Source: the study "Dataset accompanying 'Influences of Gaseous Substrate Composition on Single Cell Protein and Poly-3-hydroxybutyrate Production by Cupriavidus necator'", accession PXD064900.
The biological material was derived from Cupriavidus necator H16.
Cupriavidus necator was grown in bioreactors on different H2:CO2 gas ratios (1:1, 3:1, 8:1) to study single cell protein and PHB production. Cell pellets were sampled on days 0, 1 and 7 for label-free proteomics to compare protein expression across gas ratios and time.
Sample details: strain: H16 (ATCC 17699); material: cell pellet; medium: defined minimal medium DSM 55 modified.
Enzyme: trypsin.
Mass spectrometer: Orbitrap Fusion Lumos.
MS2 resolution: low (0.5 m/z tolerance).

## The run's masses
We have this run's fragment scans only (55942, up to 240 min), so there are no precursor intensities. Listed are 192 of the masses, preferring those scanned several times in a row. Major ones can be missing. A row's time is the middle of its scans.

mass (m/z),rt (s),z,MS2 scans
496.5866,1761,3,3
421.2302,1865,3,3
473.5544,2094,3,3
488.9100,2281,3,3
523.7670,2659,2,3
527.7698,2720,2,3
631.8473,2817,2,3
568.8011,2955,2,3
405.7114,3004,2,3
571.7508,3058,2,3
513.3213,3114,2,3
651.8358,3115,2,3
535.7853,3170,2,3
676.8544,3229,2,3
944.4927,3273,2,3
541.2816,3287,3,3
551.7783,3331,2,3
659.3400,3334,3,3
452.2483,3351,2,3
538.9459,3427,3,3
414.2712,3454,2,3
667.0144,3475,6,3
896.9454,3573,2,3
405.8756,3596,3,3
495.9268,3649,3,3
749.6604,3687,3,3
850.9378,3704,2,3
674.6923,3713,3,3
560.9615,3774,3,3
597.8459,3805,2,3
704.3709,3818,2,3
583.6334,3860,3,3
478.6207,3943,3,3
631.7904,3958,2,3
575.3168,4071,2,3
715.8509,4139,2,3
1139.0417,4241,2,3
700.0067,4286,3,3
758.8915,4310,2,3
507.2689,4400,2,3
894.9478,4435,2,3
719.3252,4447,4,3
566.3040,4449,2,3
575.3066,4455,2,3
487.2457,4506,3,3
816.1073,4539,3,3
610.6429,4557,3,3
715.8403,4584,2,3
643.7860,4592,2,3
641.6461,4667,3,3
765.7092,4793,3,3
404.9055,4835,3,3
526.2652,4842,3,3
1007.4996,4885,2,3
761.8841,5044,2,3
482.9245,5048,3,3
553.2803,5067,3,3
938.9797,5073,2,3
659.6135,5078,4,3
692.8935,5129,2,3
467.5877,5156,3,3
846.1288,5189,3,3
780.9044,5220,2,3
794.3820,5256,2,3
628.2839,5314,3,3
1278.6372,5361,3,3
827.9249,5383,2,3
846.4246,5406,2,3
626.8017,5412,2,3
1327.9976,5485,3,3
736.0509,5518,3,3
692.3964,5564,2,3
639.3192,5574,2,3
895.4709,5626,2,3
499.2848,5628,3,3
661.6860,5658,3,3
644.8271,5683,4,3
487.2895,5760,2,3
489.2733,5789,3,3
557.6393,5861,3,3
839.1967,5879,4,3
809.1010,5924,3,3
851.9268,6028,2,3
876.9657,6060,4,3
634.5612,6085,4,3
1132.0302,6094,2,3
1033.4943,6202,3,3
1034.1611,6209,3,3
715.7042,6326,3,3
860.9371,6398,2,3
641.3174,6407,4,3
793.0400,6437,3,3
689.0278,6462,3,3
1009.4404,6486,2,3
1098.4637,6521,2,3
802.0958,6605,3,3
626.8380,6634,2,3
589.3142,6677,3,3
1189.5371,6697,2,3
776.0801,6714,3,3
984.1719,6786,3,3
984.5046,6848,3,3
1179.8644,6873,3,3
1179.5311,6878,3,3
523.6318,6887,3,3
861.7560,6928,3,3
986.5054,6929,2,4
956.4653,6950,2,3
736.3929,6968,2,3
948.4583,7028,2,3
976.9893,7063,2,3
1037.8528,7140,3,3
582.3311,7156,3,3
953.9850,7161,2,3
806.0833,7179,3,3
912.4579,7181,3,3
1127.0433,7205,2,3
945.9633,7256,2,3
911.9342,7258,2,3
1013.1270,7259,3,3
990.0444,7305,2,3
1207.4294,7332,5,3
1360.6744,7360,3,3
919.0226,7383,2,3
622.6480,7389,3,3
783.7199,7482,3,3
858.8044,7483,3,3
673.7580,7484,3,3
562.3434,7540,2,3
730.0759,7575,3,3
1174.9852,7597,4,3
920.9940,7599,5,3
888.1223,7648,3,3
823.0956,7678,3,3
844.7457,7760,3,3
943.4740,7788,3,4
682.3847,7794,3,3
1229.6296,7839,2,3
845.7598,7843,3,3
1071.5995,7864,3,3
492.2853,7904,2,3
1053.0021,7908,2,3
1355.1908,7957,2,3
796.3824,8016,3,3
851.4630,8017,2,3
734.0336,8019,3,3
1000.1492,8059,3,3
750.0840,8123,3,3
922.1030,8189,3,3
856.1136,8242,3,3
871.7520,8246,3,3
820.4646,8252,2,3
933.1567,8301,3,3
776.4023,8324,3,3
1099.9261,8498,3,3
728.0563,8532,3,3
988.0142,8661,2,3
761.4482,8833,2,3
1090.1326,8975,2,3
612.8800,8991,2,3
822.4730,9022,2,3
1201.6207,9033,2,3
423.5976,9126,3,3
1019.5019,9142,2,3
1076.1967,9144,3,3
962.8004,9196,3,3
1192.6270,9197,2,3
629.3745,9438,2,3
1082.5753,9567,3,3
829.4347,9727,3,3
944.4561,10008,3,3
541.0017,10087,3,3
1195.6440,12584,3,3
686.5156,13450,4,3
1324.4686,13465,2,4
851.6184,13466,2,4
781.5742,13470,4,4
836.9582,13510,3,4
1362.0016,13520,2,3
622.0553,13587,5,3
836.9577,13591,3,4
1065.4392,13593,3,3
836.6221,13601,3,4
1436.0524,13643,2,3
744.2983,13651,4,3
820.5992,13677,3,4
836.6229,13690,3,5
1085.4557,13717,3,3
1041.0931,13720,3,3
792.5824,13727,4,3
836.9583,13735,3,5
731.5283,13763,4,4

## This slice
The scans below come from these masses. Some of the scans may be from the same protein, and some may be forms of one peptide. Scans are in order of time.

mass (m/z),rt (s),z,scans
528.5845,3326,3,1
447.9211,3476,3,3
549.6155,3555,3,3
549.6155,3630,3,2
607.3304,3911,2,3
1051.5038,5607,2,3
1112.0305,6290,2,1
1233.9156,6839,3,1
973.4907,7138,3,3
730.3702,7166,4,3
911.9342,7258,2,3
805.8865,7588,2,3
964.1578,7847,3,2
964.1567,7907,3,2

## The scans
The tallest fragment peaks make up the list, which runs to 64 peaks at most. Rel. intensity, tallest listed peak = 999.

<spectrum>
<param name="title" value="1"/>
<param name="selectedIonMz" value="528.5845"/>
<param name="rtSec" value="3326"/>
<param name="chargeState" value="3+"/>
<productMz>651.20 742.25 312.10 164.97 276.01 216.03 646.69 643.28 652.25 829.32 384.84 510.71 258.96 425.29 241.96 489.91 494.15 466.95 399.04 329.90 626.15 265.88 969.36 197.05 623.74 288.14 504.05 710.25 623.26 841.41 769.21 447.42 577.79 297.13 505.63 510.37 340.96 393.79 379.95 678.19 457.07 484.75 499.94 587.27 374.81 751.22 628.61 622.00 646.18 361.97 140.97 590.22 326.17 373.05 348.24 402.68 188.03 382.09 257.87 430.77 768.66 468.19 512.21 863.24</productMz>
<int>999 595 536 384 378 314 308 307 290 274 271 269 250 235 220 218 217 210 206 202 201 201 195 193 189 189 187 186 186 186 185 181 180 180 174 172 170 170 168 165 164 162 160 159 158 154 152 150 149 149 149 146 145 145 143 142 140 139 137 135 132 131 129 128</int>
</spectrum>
Sequences that fit:
- FQGPNANGM(ox)PELHR	very strong, 99%
From: Phosphogluconate dehydratase (edd1, Q0KCF2)
Ions assigned:
  312.10 y2
  425.29 y3
  651.20 y5
  326.17 y5^2+
  969.36 y8
  577.79 y10^2+
  626.15 y11^2+
  276.01 b2
  393.79 b8^2+
  652.25 y5 isotope

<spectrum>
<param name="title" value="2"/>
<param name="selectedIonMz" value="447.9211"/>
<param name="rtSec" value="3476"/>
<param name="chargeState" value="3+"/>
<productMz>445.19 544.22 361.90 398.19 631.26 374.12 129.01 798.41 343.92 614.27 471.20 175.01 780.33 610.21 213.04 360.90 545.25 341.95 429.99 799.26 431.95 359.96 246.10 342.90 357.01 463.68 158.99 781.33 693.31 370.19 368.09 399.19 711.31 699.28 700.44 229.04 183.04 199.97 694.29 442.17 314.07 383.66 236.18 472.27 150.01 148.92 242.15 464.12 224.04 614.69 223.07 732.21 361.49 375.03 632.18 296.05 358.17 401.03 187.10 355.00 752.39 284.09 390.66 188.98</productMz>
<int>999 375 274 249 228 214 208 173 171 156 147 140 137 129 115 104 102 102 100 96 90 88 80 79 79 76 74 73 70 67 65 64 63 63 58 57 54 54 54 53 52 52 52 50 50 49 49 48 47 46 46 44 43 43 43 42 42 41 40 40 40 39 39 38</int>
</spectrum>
Sequences that fit:
- KIGVPDTSVAQAR	very strong, 99%
From: Succinate--CoA ligase [ADP-forming] subunit beta (sucC, Q0KE75)
Ions assigned:
  175.01 y1
  246.10 y2
  374.12 y3
  445.19 y4
  544.22 y5
  631.26 y6
  242.15 b2
  398.19 b4
  610.21 b6
  711.31 b7
  798.41 b8
  229.04 y2-NH3
  614.27 y6-NH3
  224.04 b2-H2O
  693.31 b7-H2O
  780.33 b8-H2O
  375.03 y3 isotope
  399.19 b4 isotope
  545.25 y5 isotope
  632.18 y6 isotope
  799.26 b8 isotope

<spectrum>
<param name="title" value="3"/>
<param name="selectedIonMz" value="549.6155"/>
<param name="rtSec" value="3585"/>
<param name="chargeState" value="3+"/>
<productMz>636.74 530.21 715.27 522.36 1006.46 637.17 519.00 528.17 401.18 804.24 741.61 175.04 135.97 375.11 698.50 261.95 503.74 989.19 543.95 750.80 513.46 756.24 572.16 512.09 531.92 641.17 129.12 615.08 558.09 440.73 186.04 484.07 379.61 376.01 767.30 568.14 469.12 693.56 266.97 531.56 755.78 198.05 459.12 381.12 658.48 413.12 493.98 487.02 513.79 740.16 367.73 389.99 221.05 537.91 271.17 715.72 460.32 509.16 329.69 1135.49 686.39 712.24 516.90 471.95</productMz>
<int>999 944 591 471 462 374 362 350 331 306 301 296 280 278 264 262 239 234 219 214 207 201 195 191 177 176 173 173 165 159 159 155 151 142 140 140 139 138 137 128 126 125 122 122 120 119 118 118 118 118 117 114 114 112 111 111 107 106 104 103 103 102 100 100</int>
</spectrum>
Sequences that fit:
- M(ox)NIHEYQGKEILR	very strong, 99%
From: Succinate--CoA ligase [ADP-forming] subunit beta (sucC, Q0KE75)
Ions assigned:
  175.04 y1
  401.18 y3
  530.21 y4
  329.69 y5^2+
  715.27 y6
  1006.46 y8
  503.74 y8^2+
  1135.49 y9
  568.14 y9^2+
  636.74 y10^2+
  693.56 y11^2+
  750.80 y12^2+
  261.95 b2
  375.11 b3
  512.09 b4
  641.17 b5
  804.24 b6
  135.97 imm(Y)

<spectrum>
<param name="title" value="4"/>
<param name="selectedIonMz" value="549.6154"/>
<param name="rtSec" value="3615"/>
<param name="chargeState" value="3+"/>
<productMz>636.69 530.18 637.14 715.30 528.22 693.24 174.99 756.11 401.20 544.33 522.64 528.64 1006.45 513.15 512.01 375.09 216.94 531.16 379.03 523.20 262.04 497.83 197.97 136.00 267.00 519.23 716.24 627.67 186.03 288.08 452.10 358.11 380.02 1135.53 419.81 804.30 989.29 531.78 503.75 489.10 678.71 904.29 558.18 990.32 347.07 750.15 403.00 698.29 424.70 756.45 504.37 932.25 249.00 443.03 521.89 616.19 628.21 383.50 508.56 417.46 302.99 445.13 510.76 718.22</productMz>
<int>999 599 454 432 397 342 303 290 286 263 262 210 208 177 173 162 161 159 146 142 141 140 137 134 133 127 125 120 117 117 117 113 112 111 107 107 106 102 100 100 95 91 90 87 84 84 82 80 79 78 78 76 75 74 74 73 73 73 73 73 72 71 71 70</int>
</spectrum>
Same precursor as scan 3. The peaks in common include that scan's y3, y4, y6, y8, y8^2+, y9, y10^2+ and y11^2+.
Sequences that fit:
- M(ox)NIHEYQGKEILR	very strong, 99%
From: Succinate--CoA ligase [ADP-forming] subunit beta (sucC, Q0KE75)
Ions assigned:
  174.99 y1
  288.08 y2
  401.20 y3
  530.18 y4
  715.30 y6
  1006.45 y8
  503.75 y8^2+
  1135.53 y9
  636.69 y10^2+
  693.24 y11^2+
  750.15 y12^2+
  262.04 b2
  375.09 b3
  512.01 b4
  804.30 b6
  403.00 b6^2+
  932.25 b7
  989.29 b8
  513.15 y4-NH3
  698.29 y6-NH3
  347.07 a3
  358.11 y6^2+ or b3-NH3
  136.00 imm(Y)
  531.16 y4 isotope
  716.24 y6 isotope

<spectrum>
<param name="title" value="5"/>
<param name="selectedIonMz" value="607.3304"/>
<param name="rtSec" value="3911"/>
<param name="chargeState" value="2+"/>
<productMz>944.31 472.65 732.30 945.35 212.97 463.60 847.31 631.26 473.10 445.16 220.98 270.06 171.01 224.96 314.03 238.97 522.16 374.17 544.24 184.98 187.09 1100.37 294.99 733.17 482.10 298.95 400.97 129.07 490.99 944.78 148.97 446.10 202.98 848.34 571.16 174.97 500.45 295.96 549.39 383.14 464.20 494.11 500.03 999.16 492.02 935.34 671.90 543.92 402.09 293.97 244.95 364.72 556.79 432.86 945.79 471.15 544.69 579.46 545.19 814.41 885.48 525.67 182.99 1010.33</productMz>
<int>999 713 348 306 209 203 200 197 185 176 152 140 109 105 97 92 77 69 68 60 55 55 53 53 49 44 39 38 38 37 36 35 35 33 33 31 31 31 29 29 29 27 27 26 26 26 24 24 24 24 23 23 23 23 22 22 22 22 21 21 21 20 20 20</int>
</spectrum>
Compared with scan 2, this peptide measures about 128.10 Da lighter. The peaks in common include scan 2's y1, y3, y4, y5 and y6. Shifted by that mass: that scan's b4 to 270.06 (b3 here), b6 to 482.10 (b5 here).
Sequences that fit:
- IGVPDTSVAQAR	very strong, 99%
From: Succinate--CoA ligase [ADP-forming] subunit beta (sucC, Q0KE75)
Ions assigned:
  174.97 y1
  374.17 y3
  445.16 y4
  544.24 y5
  631.26 y6
  732.30 y7
  847.31 y8
  944.31 y9
  472.65 y9^2+
  522.16 y10^2+
  171.01 b2
  270.06 b3
  482.10 b5
  463.60 y9-H2O^2+
  464.20 b5-H2O
  446.10 y4 isotope
  733.17 y7 isotope
  848.34 y8 isotope

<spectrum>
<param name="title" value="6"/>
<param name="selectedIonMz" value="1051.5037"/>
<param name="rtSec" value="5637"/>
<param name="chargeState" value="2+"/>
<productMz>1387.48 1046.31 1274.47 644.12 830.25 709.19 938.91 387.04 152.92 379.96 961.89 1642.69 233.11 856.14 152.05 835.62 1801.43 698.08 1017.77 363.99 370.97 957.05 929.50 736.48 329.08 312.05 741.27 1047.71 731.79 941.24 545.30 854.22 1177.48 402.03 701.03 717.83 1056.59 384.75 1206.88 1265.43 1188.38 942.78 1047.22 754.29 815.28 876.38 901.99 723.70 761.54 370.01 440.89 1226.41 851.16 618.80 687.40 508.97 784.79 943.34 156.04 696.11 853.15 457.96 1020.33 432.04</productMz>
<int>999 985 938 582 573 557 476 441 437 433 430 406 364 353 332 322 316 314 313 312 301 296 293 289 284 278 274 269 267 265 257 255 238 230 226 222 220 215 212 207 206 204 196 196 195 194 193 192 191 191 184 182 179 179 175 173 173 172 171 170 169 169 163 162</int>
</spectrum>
Sequences that fit:
- IAEEGGSALDLSEADVGAGAGGR	strong, 90%
From: Phosphogluconate dehydratase (edd1, Q0KCF2)
Ions assigned:
  545.30 y7
  830.25 y10
  1046.31 y12
  1274.47 y14
  1387.48 y15
  943.34 b10
  741.27 y9-H2O
  941.24 y11-H2O
  644.12 b7 or y8
  1047.22 y12 isotope

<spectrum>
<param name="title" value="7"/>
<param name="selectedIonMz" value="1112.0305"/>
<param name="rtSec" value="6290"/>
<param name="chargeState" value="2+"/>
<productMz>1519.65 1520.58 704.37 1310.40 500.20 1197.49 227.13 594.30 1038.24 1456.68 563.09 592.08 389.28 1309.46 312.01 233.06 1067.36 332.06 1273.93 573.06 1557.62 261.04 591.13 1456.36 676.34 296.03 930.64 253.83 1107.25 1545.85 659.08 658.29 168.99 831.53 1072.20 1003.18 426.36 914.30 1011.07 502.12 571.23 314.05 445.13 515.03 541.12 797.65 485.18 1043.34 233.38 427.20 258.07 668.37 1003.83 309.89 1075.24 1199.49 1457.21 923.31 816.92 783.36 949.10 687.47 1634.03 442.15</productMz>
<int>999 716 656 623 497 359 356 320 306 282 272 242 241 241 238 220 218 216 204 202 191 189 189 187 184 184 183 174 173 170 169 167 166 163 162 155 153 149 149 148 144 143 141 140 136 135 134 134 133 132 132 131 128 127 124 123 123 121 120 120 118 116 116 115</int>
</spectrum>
Sequences that fit:
- M(ox)LADSGLPIISADTM(ox)EEAAQK	strong, 90%
From: Succinate--CoA ligase [ADP-forming] subunit beta (sucC, Q0KE75)
Ions assigned:
  923.31 y8
  1038.24 y9
  1309.46 y12
  1519.65 y14
  816.92 y15^2+
  261.04 b2
  332.06 b3
  591.13 b6
  704.37 b7
  914.30 b9
  258.07 y2-NH3
  658.29 y6-NH3
  314.05 b3-H2O
  573.06 b6-H2O
  783.36 b8-H2O
  233.06 a2
  563.09 a6
  676.34 a7
  1520.58 y14 isotope

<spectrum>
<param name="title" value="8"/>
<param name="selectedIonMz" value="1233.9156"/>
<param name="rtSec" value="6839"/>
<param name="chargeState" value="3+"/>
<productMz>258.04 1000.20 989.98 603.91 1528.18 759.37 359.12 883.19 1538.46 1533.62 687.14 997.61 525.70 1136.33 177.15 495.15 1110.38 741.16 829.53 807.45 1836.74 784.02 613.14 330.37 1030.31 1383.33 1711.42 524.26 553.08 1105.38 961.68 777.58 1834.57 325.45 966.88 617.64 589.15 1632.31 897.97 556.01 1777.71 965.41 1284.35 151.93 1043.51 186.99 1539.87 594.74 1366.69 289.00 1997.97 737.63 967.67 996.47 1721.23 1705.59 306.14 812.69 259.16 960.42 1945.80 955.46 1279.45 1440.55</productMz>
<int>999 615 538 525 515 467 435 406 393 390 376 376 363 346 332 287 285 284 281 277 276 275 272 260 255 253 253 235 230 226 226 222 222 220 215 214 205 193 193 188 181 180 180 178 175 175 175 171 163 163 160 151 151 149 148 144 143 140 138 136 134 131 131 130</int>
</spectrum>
Sequences that fit: not identified

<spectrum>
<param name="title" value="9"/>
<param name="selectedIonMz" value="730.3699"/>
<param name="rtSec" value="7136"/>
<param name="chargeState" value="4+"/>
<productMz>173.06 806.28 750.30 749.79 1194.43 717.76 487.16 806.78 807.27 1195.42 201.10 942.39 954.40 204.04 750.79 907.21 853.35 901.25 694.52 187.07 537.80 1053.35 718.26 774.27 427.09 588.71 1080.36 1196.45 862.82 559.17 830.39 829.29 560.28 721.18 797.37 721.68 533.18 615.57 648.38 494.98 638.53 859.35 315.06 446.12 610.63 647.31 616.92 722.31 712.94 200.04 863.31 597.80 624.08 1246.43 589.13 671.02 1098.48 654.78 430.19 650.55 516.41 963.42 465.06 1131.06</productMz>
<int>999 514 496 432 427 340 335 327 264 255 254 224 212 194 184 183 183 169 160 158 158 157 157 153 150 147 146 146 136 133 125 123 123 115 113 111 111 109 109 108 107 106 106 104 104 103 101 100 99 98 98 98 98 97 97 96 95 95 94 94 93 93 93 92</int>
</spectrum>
Sequences that fit:
- SIDDVKTYASNILGM(ox)QLVTHQTGPEGK	very strong, 99%
From: Succinate--CoA ligase [ADP-forming] subunit beta (sucC, Q0KE75)
Ions assigned:
  204.04 y2
  430.19 y4
  487.16 y5
  853.35 y8
  427.09 y8^2+
  954.40 y9
  1053.35 y10
  750.30 y14^2+
  806.28 y15^2+
  963.42 y18^2+
  1131.06 y21^2+
  201.10 b2
  1194.43 b11
  597.80 b11^2+
  187.07 y2-NH3
  315.06 y3-H2O
  173.06 a2
  797.37 y15-H2O^2+ or y22^3+
  830.39 b23^3+ or y23^3+
  1080.36 b10 or y20^2+
  1195.42 b11 isotope

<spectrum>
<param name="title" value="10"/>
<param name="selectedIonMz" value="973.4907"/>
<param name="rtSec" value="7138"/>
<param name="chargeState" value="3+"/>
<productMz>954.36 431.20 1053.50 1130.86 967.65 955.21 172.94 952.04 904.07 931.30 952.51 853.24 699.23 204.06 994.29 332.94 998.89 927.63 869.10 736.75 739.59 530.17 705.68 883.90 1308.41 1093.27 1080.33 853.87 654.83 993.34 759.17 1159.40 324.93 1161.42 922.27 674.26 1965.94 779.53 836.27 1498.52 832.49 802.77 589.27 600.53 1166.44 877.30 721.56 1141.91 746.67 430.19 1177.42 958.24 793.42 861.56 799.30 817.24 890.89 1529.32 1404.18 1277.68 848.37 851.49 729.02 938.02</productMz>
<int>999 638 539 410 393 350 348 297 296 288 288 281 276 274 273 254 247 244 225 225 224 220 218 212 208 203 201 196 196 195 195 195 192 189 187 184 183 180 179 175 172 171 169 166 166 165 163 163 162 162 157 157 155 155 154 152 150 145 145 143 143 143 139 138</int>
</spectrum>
Same neutral mass as scan 9, at another charge and at about the same time. The peaks in common include that scan's y2, y4, y8, y9, y10 and y21^2+.
Sequences that fit:
- SIDDVKTYASNILGM(ox)QLVTHQTGPEGK	very strong, 99%
From: Succinate--CoA ligase [ADP-forming] subunit beta (sucC, Q0KE75)
Ions assigned:
  204.06 y2
  430.19 y4
  853.24 y8
  954.36 y9
  1053.50 y10
  721.56 y13^2+
  1498.52 y14
  998.89 y19^2+
  1130.86 y21^2+
  431.20 b4
  530.17 b5
  922.27 b8
  993.34 b9
  739.59 b14^2+
  877.30 b16^2+
  699.23 y7-NH3
  836.27 y8-NH3
  1277.68 y12-NH3
  853.87 y16-H2O^2+
  1177.42 b11-NH3
  172.94 a2
  1080.33 y20^2+ or b10
  967.65 p-H2O^3+
  955.21 y9 isotope

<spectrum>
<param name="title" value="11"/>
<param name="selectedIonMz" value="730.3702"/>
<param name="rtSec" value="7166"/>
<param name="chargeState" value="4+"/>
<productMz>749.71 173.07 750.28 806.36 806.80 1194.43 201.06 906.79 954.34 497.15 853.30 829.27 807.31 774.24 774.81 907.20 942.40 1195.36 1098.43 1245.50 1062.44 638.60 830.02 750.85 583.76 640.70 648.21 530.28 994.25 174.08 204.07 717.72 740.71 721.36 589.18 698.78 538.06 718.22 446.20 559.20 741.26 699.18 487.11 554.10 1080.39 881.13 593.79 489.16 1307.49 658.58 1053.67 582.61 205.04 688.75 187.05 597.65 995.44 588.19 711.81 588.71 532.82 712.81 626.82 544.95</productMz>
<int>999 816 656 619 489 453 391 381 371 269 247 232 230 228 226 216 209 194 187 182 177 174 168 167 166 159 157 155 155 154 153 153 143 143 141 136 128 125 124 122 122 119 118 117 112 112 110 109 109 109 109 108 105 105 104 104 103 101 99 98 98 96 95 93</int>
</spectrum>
Same precursor as scan 9. The peaks in common include that scan's b11, b11^2+, y2, y5, y8, y9, y10 and y15^2+.
Sequences that fit:
- SIDDVKTYASNILGM(ox)QLVTHQTGPEGK	very strong, 99%
From: Succinate--CoA ligase [ADP-forming] subunit beta (sucC, Q0KE75)
Ions assigned:
  204.07 y2
  487.11 y5
  588.19 y6
  853.30 y8
  954.34 y9
  1053.67 y10
  583.76 y11^2+
  721.36 y13^2+
  749.71 y14^2+
  806.36 y15^2+
  538.06 y15^3+
  906.79 y25^3+
  201.06 b2
  530.28 b5
  497.15 b9^2+
  1194.43 b11
  597.65 b11^2+
  1307.49 b12
  1245.50 b23^2+
  187.05 y2-NH3
  699.18 y7-NH3
  1062.44 b10-H2O
  173.07 a2
  1080.39 b10 or y20^2+

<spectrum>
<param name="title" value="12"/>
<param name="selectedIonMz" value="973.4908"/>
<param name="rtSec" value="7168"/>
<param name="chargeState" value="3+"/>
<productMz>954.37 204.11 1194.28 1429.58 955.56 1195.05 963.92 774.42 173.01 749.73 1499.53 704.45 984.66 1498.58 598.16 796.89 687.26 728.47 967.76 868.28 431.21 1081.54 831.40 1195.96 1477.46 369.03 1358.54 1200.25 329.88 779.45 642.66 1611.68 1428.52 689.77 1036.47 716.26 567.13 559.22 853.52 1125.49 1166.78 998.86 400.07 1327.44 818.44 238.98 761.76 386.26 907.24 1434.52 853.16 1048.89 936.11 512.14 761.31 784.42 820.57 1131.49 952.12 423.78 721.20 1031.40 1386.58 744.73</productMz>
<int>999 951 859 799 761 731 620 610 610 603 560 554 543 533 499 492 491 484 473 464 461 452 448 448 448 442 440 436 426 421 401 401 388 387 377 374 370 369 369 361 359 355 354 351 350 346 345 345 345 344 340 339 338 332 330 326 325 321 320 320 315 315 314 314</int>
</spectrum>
The same neutral mass as scan 9, at another charge. Recurring here: scan 9's y2, y8, y9 and y21^2+.
Sequences that fit:
- SIDDVKTYASNILGM(ox)QLVTHQTGPEGK	very strong, 99%
From: Succinate--CoA ligase [ADP-forming] subunit beta (sucC, Q0KE75)
Ions assigned:
  204.11 y2
  716.26 y7
  853.52 y8
  954.37 y9
  721.20 y13^2+
  1498.58 y14
  749.73 y14^2+
  1611.68 y15
  963.92 y18^2+
  998.86 y19^2+
  1131.49 y21^2+
  431.21 b4
  329.88 b6^2+
  1358.54 b25^2+
  1386.58 b26^2+
  173.01 a2
  967.76 p-H2O^3+
  955.56 y9 isotope
  1499.53 y14 isotope

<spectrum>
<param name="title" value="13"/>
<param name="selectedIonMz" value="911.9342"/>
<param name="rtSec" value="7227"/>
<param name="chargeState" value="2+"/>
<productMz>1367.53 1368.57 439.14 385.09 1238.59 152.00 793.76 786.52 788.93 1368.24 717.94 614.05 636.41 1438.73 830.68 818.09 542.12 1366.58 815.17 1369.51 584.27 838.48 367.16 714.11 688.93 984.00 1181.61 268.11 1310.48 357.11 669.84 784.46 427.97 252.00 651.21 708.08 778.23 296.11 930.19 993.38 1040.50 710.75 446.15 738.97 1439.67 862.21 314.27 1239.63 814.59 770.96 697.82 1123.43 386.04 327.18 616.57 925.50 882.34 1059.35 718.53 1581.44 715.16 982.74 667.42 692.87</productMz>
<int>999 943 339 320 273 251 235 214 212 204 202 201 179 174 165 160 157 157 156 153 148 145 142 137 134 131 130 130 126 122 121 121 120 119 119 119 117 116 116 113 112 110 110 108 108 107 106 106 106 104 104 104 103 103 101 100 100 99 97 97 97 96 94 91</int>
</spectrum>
Sequences that fit:
- ELAAAPDDDFAQFSLGR	strong, 90%
From: Phosphogluconate dehydratase (edd1, Q0KCF2)
Ions assigned:
  778.23 y7
  925.50 y8
  1040.50 y9
  1367.53 y12
  1438.73 y13
  314.27 b3
  385.09 b4
  327.18 y3-H2O
  296.11 b3-H2O
  367.16 b4-H2O
  357.11 a4
  386.04 b4 isotope
  1439.67 y13 isotope

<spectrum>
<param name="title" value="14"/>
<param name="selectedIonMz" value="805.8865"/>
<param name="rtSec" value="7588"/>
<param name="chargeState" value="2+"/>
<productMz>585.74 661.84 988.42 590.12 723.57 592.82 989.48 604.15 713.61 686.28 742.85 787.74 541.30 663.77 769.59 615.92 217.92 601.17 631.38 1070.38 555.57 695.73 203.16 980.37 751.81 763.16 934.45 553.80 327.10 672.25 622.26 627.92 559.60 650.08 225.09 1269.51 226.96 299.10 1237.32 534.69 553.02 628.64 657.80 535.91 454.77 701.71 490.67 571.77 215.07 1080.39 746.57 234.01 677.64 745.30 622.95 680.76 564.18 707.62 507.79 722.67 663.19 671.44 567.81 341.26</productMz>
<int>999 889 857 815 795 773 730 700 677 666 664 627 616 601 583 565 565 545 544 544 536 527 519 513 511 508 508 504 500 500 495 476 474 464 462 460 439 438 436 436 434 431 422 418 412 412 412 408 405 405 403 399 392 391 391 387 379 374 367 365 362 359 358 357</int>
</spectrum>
Sequences that fit: unassigned

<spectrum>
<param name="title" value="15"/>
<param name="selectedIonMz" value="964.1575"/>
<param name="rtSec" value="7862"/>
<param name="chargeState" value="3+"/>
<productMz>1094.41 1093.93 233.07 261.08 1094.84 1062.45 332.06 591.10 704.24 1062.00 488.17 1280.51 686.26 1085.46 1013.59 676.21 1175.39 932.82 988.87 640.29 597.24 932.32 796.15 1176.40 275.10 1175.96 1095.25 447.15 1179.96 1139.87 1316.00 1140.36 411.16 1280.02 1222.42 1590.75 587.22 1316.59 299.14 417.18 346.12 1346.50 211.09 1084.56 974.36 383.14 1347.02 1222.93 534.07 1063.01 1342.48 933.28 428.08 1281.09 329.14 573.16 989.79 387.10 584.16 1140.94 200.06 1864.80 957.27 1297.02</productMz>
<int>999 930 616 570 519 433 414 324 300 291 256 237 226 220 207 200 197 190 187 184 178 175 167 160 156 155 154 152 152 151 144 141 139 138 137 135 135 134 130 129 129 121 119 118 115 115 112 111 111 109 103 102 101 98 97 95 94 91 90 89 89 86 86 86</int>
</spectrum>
Relative to scan 7, this peptide measures about 667.40 Da heavier. Shared peaks include that scan's b2, b3, b6 and b7. Shifted by that mass: that scan's y8 to 1590.75 (y16 here).
Sequences that fit:
- M(ox)LADSGLPIISADTM(ox)EEAAQKVVAAAAGK	very strong, 99%
From: Succinate--CoA ligase [ADP-forming] subunit beta (sucC, Q0KE75)
Ions assigned:
  275.10 y3
  346.12 y4
  417.18 y5
  488.17 y6
  587.22 y7
  1013.59 y11
  1084.56 y12
  1590.75 y16
  796.15 y16^2+
  932.82 y19^2+
  988.87 y20^2+
  1093.93 y22^2+
  1222.42 y25^2+
  1280.51 y26^2+
  1316.00 y27^2+
  261.08 b2
  332.06 b3
  447.15 b4
  534.07 b5
  591.10 b6
  704.24 b7
  329.14 y4-NH3
  573.16 b6-H2O
  233.07 a2
  676.21 a7
  686.26 y8 or b7-H2O

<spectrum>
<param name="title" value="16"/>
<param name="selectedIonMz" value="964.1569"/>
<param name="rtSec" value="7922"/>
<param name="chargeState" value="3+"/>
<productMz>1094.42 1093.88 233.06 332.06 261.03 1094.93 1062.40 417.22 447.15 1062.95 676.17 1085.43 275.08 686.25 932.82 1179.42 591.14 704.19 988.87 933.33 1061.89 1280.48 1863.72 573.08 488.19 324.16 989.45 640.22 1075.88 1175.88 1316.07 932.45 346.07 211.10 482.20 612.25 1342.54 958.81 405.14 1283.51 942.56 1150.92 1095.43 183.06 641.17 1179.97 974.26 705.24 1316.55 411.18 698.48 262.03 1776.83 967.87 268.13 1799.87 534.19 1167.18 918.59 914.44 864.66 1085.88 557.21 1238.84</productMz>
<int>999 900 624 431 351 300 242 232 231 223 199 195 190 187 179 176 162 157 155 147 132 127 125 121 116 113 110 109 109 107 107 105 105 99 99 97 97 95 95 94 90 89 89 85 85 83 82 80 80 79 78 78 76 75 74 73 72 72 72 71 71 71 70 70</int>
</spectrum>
Same precursor as scan 15. Shared peaks include that scan's y4, y5, y6, y19^2+, y20^2+, y22^2+, y26^2+ and y27^2+.
Sequences that fit:
- M(ox)LADSGLPIISADTM(ox)EEAAQKVVAAAAGK	very strong, 99%
From: Succinate--CoA ligase [ADP-forming] subunit beta (sucC, Q0KE75)
Ions assigned:
  275.08 y3
  346.07 y4
  417.22 y5
  488.19 y6
  942.56 y10
  1342.54 y14
  1776.83 y18
  1863.72 y19
  932.82 y19^2+
  988.87 y20^2+
  1093.88 y22^2+
  1150.92 y23^2+
  1179.42 y24^2+
  1280.48 y26^2+
  1316.07 y27^2+
  261.03 b2
  332.06 b3
  447.15 b4
  534.19 b5
  591.14 b6
  704.19 b7
  914.44 b9
  573.08 b6-H2O
  233.06 a2
  686.25 y8 or b7-H2O
  1085.43 y22-NH3^2+ or y22-H2O^2+
  705.24 b7 isotope

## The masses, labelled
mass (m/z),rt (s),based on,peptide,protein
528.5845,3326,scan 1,FQGPNANGM(ox)PELHR,edd1
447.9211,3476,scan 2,KIGVPDTSVAQAR,sucC
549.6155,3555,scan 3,M(ox)NIHEYQGKEILR,sucC
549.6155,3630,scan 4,M(ox)NIHEYQGKEILR,sucC
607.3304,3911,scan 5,IGVPDTSVAQAR,sucC
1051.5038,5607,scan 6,IAEEGGSALDLSEADVGAGAGGR,edd1
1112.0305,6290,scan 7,M(ox)LADSGLPIISADTM(ox)EEAAQK,sucC
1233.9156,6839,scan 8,unassigned,-
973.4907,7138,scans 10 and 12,SIDDVKTYASNILGM(ox)QLVTHQTGPEGK,sucC
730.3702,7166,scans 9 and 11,SIDDVKTYASNILGM(ox)QLVTHQTGPEGK,sucC
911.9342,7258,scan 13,ELAAAPDDDFAQFSLGR,edd1
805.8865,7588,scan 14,unassigned,-
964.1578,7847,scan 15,M(ox)LADSGLPIISADTM(ox)EEAAQKVVAAAAGK,sucC
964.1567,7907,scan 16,M(ox)LADSGLPIISADTM(ox)EEAAQKVVAAAAGK,sucC

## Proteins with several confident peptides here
- Scans 1, 6 and 13: 3 peptides of Phosphogluconate dehydratase (edd1, Q0KCF2). These scans cover residues 480-493, 570-586 and 598-620 of its 631 residues.
- Scans 2, 3, 4, 5, 7, 9, 10, 11, 12, 15 and 16: 6 peptides of Succinate--CoA ligase [ADP-forming] subunit beta (sucC, Q0KE75). These scans cover residues 1-13, 65-91, 166-178 and 360-388 of its 388 residues.